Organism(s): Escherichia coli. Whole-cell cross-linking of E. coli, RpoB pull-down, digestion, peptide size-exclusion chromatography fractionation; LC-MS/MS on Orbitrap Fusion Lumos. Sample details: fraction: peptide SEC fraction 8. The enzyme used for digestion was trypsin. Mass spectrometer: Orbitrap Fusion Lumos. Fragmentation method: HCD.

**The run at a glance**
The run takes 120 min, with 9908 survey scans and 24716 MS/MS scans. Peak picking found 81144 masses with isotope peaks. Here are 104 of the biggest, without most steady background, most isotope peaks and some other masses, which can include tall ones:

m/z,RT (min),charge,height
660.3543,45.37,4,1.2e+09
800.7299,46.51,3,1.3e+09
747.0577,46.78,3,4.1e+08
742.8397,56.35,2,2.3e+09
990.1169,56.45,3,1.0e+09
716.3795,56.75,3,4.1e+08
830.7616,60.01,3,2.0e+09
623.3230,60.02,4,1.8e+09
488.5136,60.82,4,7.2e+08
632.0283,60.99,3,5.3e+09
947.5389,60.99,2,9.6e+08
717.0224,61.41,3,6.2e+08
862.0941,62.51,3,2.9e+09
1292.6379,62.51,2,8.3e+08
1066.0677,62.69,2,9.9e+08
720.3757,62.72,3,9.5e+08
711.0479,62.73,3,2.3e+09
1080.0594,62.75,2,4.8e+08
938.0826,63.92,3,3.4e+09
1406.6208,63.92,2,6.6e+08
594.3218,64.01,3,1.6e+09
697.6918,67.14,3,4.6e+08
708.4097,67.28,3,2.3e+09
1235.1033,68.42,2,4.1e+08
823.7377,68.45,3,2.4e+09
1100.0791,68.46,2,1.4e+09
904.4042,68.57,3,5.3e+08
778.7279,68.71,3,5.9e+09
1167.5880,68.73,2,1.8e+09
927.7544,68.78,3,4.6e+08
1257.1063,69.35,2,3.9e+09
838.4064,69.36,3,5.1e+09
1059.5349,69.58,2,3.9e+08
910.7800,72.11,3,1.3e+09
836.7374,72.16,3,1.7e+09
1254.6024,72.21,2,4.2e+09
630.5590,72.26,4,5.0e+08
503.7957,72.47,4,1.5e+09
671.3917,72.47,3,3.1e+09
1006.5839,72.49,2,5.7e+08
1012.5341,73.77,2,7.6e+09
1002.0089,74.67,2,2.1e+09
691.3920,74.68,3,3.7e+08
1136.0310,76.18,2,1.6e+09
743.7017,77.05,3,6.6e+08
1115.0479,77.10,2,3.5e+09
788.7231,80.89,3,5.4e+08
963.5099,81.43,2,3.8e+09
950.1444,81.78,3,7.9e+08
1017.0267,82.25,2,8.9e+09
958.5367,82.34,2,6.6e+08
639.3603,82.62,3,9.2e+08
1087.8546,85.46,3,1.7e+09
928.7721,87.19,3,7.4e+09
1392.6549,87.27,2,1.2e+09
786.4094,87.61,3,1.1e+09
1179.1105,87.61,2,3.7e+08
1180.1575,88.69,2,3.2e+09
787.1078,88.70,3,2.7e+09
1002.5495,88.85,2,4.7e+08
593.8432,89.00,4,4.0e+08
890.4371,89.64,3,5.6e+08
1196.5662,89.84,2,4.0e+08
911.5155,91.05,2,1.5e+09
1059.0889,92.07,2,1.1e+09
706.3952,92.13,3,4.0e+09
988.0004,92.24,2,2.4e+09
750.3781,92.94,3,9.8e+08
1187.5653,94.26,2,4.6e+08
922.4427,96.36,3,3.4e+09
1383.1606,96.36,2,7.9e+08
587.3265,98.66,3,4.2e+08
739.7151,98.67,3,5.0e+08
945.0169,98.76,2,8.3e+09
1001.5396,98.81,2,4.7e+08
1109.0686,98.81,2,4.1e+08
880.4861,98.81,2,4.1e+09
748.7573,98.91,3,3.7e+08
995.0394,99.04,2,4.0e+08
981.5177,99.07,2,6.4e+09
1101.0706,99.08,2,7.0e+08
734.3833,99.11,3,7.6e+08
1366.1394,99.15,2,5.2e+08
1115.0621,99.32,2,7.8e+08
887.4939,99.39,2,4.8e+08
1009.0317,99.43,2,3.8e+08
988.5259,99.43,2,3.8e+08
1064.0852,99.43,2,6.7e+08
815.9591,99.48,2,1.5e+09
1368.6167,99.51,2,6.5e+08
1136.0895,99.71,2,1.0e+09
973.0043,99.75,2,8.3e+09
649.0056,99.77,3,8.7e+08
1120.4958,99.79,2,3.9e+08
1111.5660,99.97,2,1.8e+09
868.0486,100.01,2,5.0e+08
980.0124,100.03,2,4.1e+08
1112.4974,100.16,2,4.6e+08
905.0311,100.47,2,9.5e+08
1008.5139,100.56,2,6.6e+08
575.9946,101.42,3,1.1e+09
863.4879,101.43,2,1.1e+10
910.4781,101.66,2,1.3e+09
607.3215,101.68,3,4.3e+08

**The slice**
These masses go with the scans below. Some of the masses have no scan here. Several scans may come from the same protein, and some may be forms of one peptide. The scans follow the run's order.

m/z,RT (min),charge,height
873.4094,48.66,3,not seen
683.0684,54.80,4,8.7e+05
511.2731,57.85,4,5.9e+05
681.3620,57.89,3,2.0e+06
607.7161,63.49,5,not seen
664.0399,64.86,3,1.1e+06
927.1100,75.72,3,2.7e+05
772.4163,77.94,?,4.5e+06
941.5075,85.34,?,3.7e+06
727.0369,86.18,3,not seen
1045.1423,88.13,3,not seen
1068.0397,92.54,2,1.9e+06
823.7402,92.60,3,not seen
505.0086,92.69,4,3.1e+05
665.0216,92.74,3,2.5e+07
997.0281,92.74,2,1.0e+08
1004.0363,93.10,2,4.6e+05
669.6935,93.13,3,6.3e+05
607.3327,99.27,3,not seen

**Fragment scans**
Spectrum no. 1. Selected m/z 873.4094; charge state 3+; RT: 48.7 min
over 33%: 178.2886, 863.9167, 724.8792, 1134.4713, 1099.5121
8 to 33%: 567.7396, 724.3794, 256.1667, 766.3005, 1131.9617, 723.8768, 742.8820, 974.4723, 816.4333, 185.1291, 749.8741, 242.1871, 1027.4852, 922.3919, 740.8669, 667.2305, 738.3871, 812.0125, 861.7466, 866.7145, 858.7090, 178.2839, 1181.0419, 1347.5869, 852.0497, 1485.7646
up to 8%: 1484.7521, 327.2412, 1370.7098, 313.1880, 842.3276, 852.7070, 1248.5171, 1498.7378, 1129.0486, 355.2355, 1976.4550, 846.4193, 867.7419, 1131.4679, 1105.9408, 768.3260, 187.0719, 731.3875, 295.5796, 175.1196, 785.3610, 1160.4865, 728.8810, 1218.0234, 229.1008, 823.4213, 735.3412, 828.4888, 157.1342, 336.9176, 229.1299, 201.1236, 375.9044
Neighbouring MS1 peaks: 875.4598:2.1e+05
Interpreted peaks:
175.12 → y1 +R
667.23 → y5
766.30 → y6 +V
922.39 → y8 +GV
1134.47 → y10 +PD
567.74 → y10^2
1248.52 → y11 +N
1347.59 → y12 +V
1027.49 → y19^2
1099.51 → y21^2 +GS
1181.04 → y22^2 +Y
1370.71 → b14
1484.75 → b15 +N
742.88 → b15^2
867.74 → p-NH3^3
256.17 → int. GVV
1485.76 → b15 iso1
Rank 1: GSLYGSGQIGHTIVNPDGVVC[+57.0215]DC[+57.0215]GR
How sure: fairly high

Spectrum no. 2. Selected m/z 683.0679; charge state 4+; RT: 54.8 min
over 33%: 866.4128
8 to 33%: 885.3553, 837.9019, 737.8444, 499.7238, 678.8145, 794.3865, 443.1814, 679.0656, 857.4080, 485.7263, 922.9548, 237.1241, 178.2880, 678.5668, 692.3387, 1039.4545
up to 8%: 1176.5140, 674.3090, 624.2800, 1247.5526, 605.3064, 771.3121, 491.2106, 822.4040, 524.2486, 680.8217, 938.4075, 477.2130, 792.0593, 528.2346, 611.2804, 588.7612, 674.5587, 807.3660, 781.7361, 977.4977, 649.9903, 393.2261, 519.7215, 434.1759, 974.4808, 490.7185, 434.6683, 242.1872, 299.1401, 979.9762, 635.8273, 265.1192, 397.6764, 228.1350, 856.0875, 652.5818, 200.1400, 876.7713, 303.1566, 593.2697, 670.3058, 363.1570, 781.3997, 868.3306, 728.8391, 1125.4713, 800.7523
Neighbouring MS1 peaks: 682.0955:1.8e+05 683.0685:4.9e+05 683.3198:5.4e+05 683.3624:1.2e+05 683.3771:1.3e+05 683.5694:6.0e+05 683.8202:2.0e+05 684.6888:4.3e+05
Interpreted peaks:
393.23 → y3 +FAR
605.31 → y5 +PD
303.16 → y5^2
692.34 → y6 +S
807.37 → y7 +D
938.41 → y8 +M
1039.45 → y9 +T
1176.51 → y10 +H
588.76 → y10^2
1247.55 → y11 +A
624.28 → y11^2
680.82 → y12^2 +I
737.84 → y13^2 +N
794.39 → y14^2 +L
837.90 → y15^2 +S
866.41 → y16^2 +G
922.95 → y17^2 +L
979.98 → y18^2 +N
524.25 → b5
611.28 → b6 +S
771.31 → b7 +C[+57.0215]
885.36 → b8 +N
443.18 → b8^2
499.72 → b9^2 +L
528.23 → b10^2 +G
728.84 → y13-H2O^2
857.41 → y16-H2O^2
593.27 → b6-H2O
868.33 → b8-NH3
434.18 → b8-H2O^2
434.67 → b8-NH3^2
490.72 → b9-H2O^2
491.21 → b9-NH3^2
519.72 → b10-NH3^2
1125.47 → b11-NH3
678.57 → p-H2O^4
678.81 → p-NH3^4
200.14 → int. NL-CO
228.14 → int. NL
679.07 → p-NH3^4 iso1
Rank 1: TGHDISC[+57.0215]NLGSLNIAHTMDSPDFAR
How sure: high

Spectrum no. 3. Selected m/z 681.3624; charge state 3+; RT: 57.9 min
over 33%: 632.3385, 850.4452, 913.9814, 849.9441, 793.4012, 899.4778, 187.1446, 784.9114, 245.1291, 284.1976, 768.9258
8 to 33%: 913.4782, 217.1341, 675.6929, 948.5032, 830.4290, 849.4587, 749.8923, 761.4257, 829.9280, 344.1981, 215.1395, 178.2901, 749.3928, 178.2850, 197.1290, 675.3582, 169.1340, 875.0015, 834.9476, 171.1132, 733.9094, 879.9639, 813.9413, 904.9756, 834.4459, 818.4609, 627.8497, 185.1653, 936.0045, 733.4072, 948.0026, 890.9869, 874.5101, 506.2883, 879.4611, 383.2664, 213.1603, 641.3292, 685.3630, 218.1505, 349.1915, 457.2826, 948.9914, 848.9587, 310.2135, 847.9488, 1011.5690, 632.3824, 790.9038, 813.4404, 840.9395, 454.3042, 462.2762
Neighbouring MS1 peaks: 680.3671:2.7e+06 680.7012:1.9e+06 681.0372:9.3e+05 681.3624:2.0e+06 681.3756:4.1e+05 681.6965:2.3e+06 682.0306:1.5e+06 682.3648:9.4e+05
Interpreted peaks:
218.15 → y2 +AK
349.19 → y3 +M
462.28 → y4 +L
632.38 → y6 +GI
761.43 → y7 +E
874.51 → y8 +I
1011.57 → y9 +H
506.29 → y9^2
627.85 → y11^2 +KD
685.36 → y12^2 +D
749.89 → y13^2 +E
793.40 → y14^2 +S
849.94 → y15^2 +I
899.48 → y16^2 +V
948.00 → y17^2 +P
632.34 → y17^3
245.13 → b2 +FP
344.20 → b3 +V
457.28 → b4 +I
641.33 → b11^2
790.90 → b14^2 +EGI
840.94 → y15-H2O^2
217.13 → a2
675.36 → p-H2O^3
675.69 → p-NH3^3
284.20 → int. GIL
310.21 → int. PVI
850.45 → y15^2 iso1
948.50 → y17^2 iso1
Rank 1: FPVISEDKDHIEGILMAK
How sure: high

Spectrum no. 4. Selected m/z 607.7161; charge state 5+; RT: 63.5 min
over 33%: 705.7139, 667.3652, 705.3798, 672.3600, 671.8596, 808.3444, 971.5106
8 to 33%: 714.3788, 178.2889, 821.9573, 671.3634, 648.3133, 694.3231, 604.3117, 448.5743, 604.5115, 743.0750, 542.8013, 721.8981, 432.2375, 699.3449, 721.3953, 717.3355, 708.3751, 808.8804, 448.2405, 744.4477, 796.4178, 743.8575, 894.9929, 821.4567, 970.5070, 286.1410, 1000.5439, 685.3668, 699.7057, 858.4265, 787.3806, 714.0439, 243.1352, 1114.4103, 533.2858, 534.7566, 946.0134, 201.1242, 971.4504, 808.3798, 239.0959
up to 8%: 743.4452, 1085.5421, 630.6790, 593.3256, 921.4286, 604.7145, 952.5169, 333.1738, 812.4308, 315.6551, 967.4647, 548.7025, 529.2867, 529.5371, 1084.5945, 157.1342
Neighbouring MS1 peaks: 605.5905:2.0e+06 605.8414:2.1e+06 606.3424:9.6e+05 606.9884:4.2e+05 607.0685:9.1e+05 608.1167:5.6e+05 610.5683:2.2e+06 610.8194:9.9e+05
Interpreted peaks:
894.99 → y15^2
1000.54 → y17^2 +PN
667.37 → y17^3
705.38 → y18^3 +N
743.08 → y19^3 +I
796.42 → y20^3 +C[+57.0215]
432.24 → b4
533.29 → b5 +T
648.31 → b6 +D
808.34 → b7 +C[+57.0215]
921.43 → b8 +I
315.66 → b6-H2O^2
604.31 → p-NH3^5
604.51 → p-NH3^5 iso1
604.71 → p-NH3^5 iso2
705.71 → y18^3 iso1
Rank 1: RFGATDC[+57.0215]INPNDYDKPIKDVLLDINK
How sure: fairly high

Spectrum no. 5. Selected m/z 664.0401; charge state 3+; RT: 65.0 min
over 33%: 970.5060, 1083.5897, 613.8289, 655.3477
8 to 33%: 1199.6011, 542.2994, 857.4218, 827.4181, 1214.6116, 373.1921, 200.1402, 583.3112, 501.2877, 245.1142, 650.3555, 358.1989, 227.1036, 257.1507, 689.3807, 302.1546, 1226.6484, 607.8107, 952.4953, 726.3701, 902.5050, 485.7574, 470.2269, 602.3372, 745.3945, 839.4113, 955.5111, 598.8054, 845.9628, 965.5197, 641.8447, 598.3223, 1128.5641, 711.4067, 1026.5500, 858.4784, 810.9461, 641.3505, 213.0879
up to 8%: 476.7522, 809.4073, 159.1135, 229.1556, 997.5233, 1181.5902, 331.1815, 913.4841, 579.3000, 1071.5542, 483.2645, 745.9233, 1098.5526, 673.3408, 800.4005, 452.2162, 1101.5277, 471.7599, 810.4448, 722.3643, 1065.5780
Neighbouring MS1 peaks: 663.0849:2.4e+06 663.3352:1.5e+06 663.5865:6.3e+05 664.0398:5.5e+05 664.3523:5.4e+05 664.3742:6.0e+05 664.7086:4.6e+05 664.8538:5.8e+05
Interpreted peaks:
965.52 → y9
483.26 → y9^2
689.38 → y13^2
745.92 → y14^2 +L
810.44 → y15^2 +E
845.96 → y16^2 +A
902.51 → y17^2 +L
159.11 → a2
810.95 → y15^2 iso1
Rank 1: SVLAELGLELPGGNKPE[+14.0157]PR
How sure: very low

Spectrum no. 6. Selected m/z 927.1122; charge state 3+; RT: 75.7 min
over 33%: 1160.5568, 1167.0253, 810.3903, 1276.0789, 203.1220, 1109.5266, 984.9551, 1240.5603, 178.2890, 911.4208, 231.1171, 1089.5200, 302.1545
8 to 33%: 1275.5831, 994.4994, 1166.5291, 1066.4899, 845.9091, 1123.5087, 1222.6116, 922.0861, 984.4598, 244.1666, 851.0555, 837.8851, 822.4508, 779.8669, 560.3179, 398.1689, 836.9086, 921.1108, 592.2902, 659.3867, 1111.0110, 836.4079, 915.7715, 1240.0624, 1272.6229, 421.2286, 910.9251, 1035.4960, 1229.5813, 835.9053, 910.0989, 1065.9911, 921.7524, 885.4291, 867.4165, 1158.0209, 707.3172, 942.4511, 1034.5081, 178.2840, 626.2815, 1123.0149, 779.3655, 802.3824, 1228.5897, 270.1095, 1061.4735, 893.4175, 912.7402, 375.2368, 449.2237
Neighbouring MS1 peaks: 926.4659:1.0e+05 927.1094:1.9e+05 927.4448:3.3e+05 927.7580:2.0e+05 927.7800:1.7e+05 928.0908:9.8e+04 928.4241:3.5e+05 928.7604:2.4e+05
Interpreted peaks:
375.24 → y3 +VTR
560.32 → y5 +NA
659.39 → y6 +V
822.45 → y7 +Y
994.50 → y9 +GD
1109.53 → y10 +D
1222.61 → y11 +L
810.39 → y15^2
845.91 → y16^2 +A
885.43 → b8
942.45 → b9 +G
1089.52 → b10 +F
1160.56 → b11 +A
779.37 → b15^2
835.91 → b16^2 +L
893.42 → b17^2 +D
836.91 → y16-H2O^2
910.93 → y17-NH3^2
867.42 → b8-H2O
921.11 → p-H2O^3
270.11 → int. PGD
398.17 → int. PGDQ
626.28 → int. PGDQLD
779.87 → b15^2 iso1
836.41 → b16^2 iso1
Rank 1: FD[-18.0106]GFVHSIGFAPGDQLDGDYVNAVTR
How sure: very low
Also possible: FDGFVHS[-18.0106]IGFAPGDQLDGDYVNAVTR (very low)
Same sequence; the site is what is uncertain.

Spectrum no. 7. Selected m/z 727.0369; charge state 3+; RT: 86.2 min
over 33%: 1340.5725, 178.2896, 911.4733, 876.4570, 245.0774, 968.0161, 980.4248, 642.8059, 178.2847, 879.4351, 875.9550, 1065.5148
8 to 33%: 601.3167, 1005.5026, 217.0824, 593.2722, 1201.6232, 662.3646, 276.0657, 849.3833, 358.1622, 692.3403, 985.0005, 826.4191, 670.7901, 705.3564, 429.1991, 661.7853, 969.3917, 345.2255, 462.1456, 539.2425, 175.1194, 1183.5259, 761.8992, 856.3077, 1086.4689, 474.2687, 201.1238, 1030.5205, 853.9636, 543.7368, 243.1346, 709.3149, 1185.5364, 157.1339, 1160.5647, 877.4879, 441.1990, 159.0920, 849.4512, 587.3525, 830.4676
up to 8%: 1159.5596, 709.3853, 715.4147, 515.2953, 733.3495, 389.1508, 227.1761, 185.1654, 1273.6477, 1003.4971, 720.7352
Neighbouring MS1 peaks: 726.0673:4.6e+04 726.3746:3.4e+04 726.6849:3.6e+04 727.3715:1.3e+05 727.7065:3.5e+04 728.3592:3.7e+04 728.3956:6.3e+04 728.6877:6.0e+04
Interpreted peaks:
175.12 → y1 +R
345.23 → y3 +GL
474.27 → y4 +E
587.35 → y5 +L
715.41 → y6 +Q
1030.52 → y9 +GEE
1159.56 → y10 +E
705.36 → y12^2 +HI
761.90 → y13^2 +L
826.42 → y14^2 +E
875.96 → y15^2 +V
911.47 → y16^2 +A
968.02 → y17^2 +L
245.08 → b2 +DE
358.16 → b3 +L
429.20 → b4 +A
217.08 → a2
876.46 → y15^2 iso1
1160.56 → y10 iso1
Rank 1: DELAVELHIEGEEQLEGLR
How sure: high

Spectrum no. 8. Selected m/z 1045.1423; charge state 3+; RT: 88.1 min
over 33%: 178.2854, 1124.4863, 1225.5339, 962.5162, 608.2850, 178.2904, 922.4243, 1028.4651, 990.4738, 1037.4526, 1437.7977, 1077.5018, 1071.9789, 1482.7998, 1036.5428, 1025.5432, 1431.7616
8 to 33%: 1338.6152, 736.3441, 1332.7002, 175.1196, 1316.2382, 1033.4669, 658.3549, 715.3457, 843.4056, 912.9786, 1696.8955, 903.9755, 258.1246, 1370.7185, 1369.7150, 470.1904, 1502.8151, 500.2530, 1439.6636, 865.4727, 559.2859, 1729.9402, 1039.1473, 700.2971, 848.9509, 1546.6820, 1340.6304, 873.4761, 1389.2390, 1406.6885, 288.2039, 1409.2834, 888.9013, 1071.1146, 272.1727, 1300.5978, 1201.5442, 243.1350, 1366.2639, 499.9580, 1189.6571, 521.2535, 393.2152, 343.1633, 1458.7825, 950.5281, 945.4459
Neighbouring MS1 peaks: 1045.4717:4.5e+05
Interpreted peaks:
175.12 → y1 +R
521.25 → y4 +NMT
608.29 → y5 +S
736.34 → y6 +Q
922.42 → y7 +W
1037.45 → y8 +D
1124.49 → y9 +S
1225.53 → y10 +T
1338.62 → y11 +L
1439.66 → y12 +T
1028.47 → y17^2
1071.98 → y18^2 +S
258.12 → b2 +AW
500.25 → b4 +LE
715.35 → b6 +SQ
843.41 → b7 +Q
990.47 → b8 +F
1077.50 → b9 +S
1546.68 → b13
243.14 → int. LE
470.19 → int. PQED
Rank 1: AWLESQQFSPQEDFTLTSDWQSNMTR as its M+1 isotope
How sure: high

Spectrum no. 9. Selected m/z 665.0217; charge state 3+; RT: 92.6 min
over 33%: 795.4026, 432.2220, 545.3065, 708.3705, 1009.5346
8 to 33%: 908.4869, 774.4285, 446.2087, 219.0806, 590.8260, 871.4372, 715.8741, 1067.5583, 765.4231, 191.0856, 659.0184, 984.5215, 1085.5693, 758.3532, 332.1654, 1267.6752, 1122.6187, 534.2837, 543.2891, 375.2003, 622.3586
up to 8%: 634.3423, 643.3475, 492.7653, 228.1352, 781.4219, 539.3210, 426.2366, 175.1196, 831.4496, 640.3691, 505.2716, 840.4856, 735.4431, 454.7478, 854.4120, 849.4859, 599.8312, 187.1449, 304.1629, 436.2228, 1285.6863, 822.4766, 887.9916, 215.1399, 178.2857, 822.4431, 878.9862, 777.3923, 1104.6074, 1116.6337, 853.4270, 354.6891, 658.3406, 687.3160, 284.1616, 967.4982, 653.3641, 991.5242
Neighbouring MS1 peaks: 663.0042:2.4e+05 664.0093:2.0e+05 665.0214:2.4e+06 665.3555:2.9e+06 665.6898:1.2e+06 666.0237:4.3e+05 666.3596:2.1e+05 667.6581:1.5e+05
Interpreted peaks:
175.12 → y1 +R
304.16 → y2 +E
375.20 → y3 +A
432.22 → y4 +G
545.31 → y5 +L
708.37 → y6 +Y
354.69 → y6^2
795.40 → y7 +S
908.49 → y8 +L
454.75 → y8^2
1009.53 → y9 +T
505.27 → y9^2
1122.62 → y10 +L
774.43 → y15^2
831.45 → y16^2 +N
887.99 → y17^2 +L
219.08 → b2 +SM
332.17 → b3 +L
446.21 → b4 +N
687.32 → b7 +PGS
758.35 → b8 +A
871.44 → b9 +L
984.52 → b10 +L
1085.57 → b11 +T
1285.69 → b13 +LS
777.39 → y7-H2O
991.52 → y9-H2O
1104.61 → y10-H2O
765.42 → y15-H2O^2
822.44 → y16-H2O^2
878.99 → y17-H2O^2
853.43 → b9-H2O
854.41 → b9-NH3
967.50 → b10-NH3
1067.56 → b11-H2O
1267.68 → b13-H2O
191.09 → a2
659.02 → p-H2O^3
187.14 → int. LT-CO
215.14 → int. LT
228.14 → int. LN
426.24 → int. PGSAL
539.32 → int. PGSALL
Rank 1: SMLNPGSALLTLSYLGAER
How sure: high

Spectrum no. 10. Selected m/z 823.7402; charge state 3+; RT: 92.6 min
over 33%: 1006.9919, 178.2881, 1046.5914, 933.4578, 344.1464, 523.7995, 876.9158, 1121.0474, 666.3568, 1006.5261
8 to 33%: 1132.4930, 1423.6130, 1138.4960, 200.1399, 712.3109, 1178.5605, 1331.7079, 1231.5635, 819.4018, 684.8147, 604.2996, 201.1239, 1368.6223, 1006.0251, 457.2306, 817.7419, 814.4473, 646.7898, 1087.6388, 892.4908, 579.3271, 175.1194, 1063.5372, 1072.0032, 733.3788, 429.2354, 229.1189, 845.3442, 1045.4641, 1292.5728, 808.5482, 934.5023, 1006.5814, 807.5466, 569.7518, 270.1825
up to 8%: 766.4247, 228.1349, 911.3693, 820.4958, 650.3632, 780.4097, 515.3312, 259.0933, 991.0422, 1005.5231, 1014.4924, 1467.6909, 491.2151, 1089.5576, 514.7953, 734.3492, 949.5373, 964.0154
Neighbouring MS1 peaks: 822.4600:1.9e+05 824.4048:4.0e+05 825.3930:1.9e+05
Interpreted peaks:
175.12 → y1 +R
845.34 → y6
1045.46 → y8 +SL
1132.49 → y9 +S
1231.56 → y10 +V
1368.62 → y11 +H
684.81 → y11^2
1467.69 → y12 +V
734.35 → y12^2
819.40 → y14^2 +GL
876.92 → y15^2 +D
933.46 → y16^2 +I
1006.99 → y17^2 +F
1063.54 → y18^2 +L
1121.05 → y19^2 +D
1178.56 → y20^2 +D
229.12 → b2 +LD
344.15 → b3 +D
457.23 → b4 +L
604.30 → b5 +F
712.31 → y5-H2O
201.12 → a2
429.24 → a4
817.74 → p-H2O^3
270.18 → int. GLV
491.22 → int. DDLF
Rank 1: LDDLFIDGLVHVSSLDNDYYR
How sure: high

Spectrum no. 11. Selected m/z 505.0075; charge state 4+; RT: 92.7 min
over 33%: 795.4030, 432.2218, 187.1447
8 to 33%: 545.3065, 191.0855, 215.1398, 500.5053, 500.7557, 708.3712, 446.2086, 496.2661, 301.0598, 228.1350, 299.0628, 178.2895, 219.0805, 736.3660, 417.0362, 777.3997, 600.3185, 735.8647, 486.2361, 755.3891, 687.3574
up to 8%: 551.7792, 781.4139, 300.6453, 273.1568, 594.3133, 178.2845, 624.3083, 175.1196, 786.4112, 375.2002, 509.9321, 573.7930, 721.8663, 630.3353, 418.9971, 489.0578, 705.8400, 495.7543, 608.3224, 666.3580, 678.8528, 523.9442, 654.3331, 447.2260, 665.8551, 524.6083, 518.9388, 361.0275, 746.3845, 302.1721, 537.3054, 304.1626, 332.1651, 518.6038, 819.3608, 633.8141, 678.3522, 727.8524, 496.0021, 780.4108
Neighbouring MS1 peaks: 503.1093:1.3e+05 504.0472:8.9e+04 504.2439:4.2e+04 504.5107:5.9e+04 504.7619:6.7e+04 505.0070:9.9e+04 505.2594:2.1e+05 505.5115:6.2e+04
Interpreted peaks: -
Rank 1: unassigned

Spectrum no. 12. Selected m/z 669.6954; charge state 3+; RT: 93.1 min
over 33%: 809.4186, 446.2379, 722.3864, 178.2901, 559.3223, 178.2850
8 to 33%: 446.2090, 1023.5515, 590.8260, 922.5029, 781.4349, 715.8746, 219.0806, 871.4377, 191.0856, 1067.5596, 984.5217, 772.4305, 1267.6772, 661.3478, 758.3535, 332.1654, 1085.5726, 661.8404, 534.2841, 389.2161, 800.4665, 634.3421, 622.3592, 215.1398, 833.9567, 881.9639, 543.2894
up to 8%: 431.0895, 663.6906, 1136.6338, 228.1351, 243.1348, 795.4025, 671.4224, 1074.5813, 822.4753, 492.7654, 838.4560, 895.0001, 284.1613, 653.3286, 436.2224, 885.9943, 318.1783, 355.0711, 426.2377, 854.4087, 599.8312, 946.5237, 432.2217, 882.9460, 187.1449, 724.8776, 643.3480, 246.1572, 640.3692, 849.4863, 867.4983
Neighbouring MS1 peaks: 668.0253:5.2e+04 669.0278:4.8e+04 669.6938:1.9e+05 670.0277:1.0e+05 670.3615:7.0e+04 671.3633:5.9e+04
Relative to scan 9, this peptide measures about 14.02 Da heavier. Shared peaks include that scan's b2, b3, b4, b8, b9, b10 and b11. Moved by the same mass: that scan's y2 to 318.18, y3 to 389.22, y4 to 446.24, y5 to 559.32, y6 to 722.39.
Interpreted peaks:
318.18 → y2 +E[+14.0157]R
389.22 → y3 +A
446.24 → y4 +G
559.32 → y5 +L
722.39 → y6 +Y
809.42 → y7 +S
922.50 → y8 +L
1023.55 → y9 +T
1136.63 → y10 +L
781.43 → y15^2
838.46 → y16^2 +N
895.00 → y17^2 +L
219.08 → b2 +SM
332.17 → b3 +L
446.21 → b4 +N
758.35 → b8
871.44 → b9 +L
984.52 → b10 +L
1085.57 → b11 +T
772.43 → y15-H2O^2
885.99 → y17-H2O^2
854.41 → b9-NH3
1067.56 → b11-H2O
1267.68 → b13-H2O
191.09 → a2
663.69 → p-H2O^3
187.14 → int. LT-CO
215.14 → int. LT
228.14 → int. LN
426.24 → int. PGSAL
Rank 1: SMLNPGSALLTLSYLGAE[+14.0157]R
How sure: fairly high

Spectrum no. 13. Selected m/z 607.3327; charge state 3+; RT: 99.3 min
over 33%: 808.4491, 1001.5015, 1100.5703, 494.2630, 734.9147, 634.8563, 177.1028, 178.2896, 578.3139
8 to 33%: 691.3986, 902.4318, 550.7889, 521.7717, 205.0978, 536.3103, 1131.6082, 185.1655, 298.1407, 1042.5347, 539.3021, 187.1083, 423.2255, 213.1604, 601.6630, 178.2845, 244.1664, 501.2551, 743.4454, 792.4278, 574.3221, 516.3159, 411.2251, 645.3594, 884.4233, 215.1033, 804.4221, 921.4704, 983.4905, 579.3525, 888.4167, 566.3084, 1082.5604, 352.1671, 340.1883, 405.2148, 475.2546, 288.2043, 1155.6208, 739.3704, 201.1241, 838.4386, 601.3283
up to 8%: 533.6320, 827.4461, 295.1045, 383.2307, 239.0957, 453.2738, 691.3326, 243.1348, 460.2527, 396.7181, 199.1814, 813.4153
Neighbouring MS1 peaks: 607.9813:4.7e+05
Interpreted peaks:
244.17 → y2 +PK
187.11 → y3^2 +E
827.45 → y7
1042.53 → y9 +SQ
521.77 → y9^2
1155.62 → y10 +L
578.31 → y10^2
634.86 → y11^2 +L
691.40 → y12^2 +L
734.91 → y13^2 +S
808.45 → y14^2 +F
539.30 → y14^3
205.10 → b2 +GF
352.17 → b3 +F
177.10 → a2
601.33 → p-H2O^3
Rank 1: GFFSLLLSQLFHGEPK
How sure: high

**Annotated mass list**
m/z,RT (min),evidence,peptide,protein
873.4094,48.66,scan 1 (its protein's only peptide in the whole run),GSLYGSGQIGHTIVNPDGVVC[+57.0215]DC[+57.0215]GR,yphH (rests on one peptide)
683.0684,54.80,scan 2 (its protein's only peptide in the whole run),TGHDISC[+57.0215]NLGSLNIAHTMDSPDFAR,nrdE (rests on one peptide)
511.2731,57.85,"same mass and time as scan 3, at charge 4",FPVISEDKDHIEGILMAK,corC
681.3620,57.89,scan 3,FPVISEDKDHIEGILMAK,corC
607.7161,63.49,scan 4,RFGATDC[+57.0215]INPNDYDKPIKDVLLDINK,frmA
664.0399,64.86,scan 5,SVLAELGLELPGGNKPE[+14.0157]PR (only a guess),"rnr, if the peptide is right"
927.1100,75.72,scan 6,FD[-18.0106]GFVHSIGFAPGDQLDGDYVNAVTR (only a guess),"fabI, if the peptide is right"
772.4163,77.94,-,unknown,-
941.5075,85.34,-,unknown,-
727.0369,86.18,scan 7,DELAVELHIEGEEQLEGLR,rnr
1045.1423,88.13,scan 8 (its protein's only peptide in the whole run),AWLESQQFSPQEDFTLTSDWQSNMTR as its M+1 isotope,pabB (rests on one peptide)
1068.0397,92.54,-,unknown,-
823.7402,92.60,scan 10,LDDLFIDGLVHVSSLDNDYYR,rnr
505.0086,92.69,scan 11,unknown,-
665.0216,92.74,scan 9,SMLNPGSALLTLSYLGAER,fabI
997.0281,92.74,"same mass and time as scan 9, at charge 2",SMLNPGSALLTLSYLGAER,fabI
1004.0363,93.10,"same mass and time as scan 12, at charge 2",SMLNPGSALLTLSYLGAE[+14.0157]R,fabI
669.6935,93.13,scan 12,SMLNPGSALLTLSYLGAE[+14.0157]R,fabI
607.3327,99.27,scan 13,GFFSLLLSQLFHGEPK,corC

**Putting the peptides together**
- Scans 3 and 13: 2 peptides of Magnesium and cobalt efflux protein CorC (corC, P0AE80). These scans cover residues 17-32 and 103-120 of its 292 residues.
- Scans 7 and 10: 2 peptides of Ribonuclease R (rnr, P21499). These scans cover residues 38-56 and 663-683 of its 813 residues. Scan 5 may belong here too.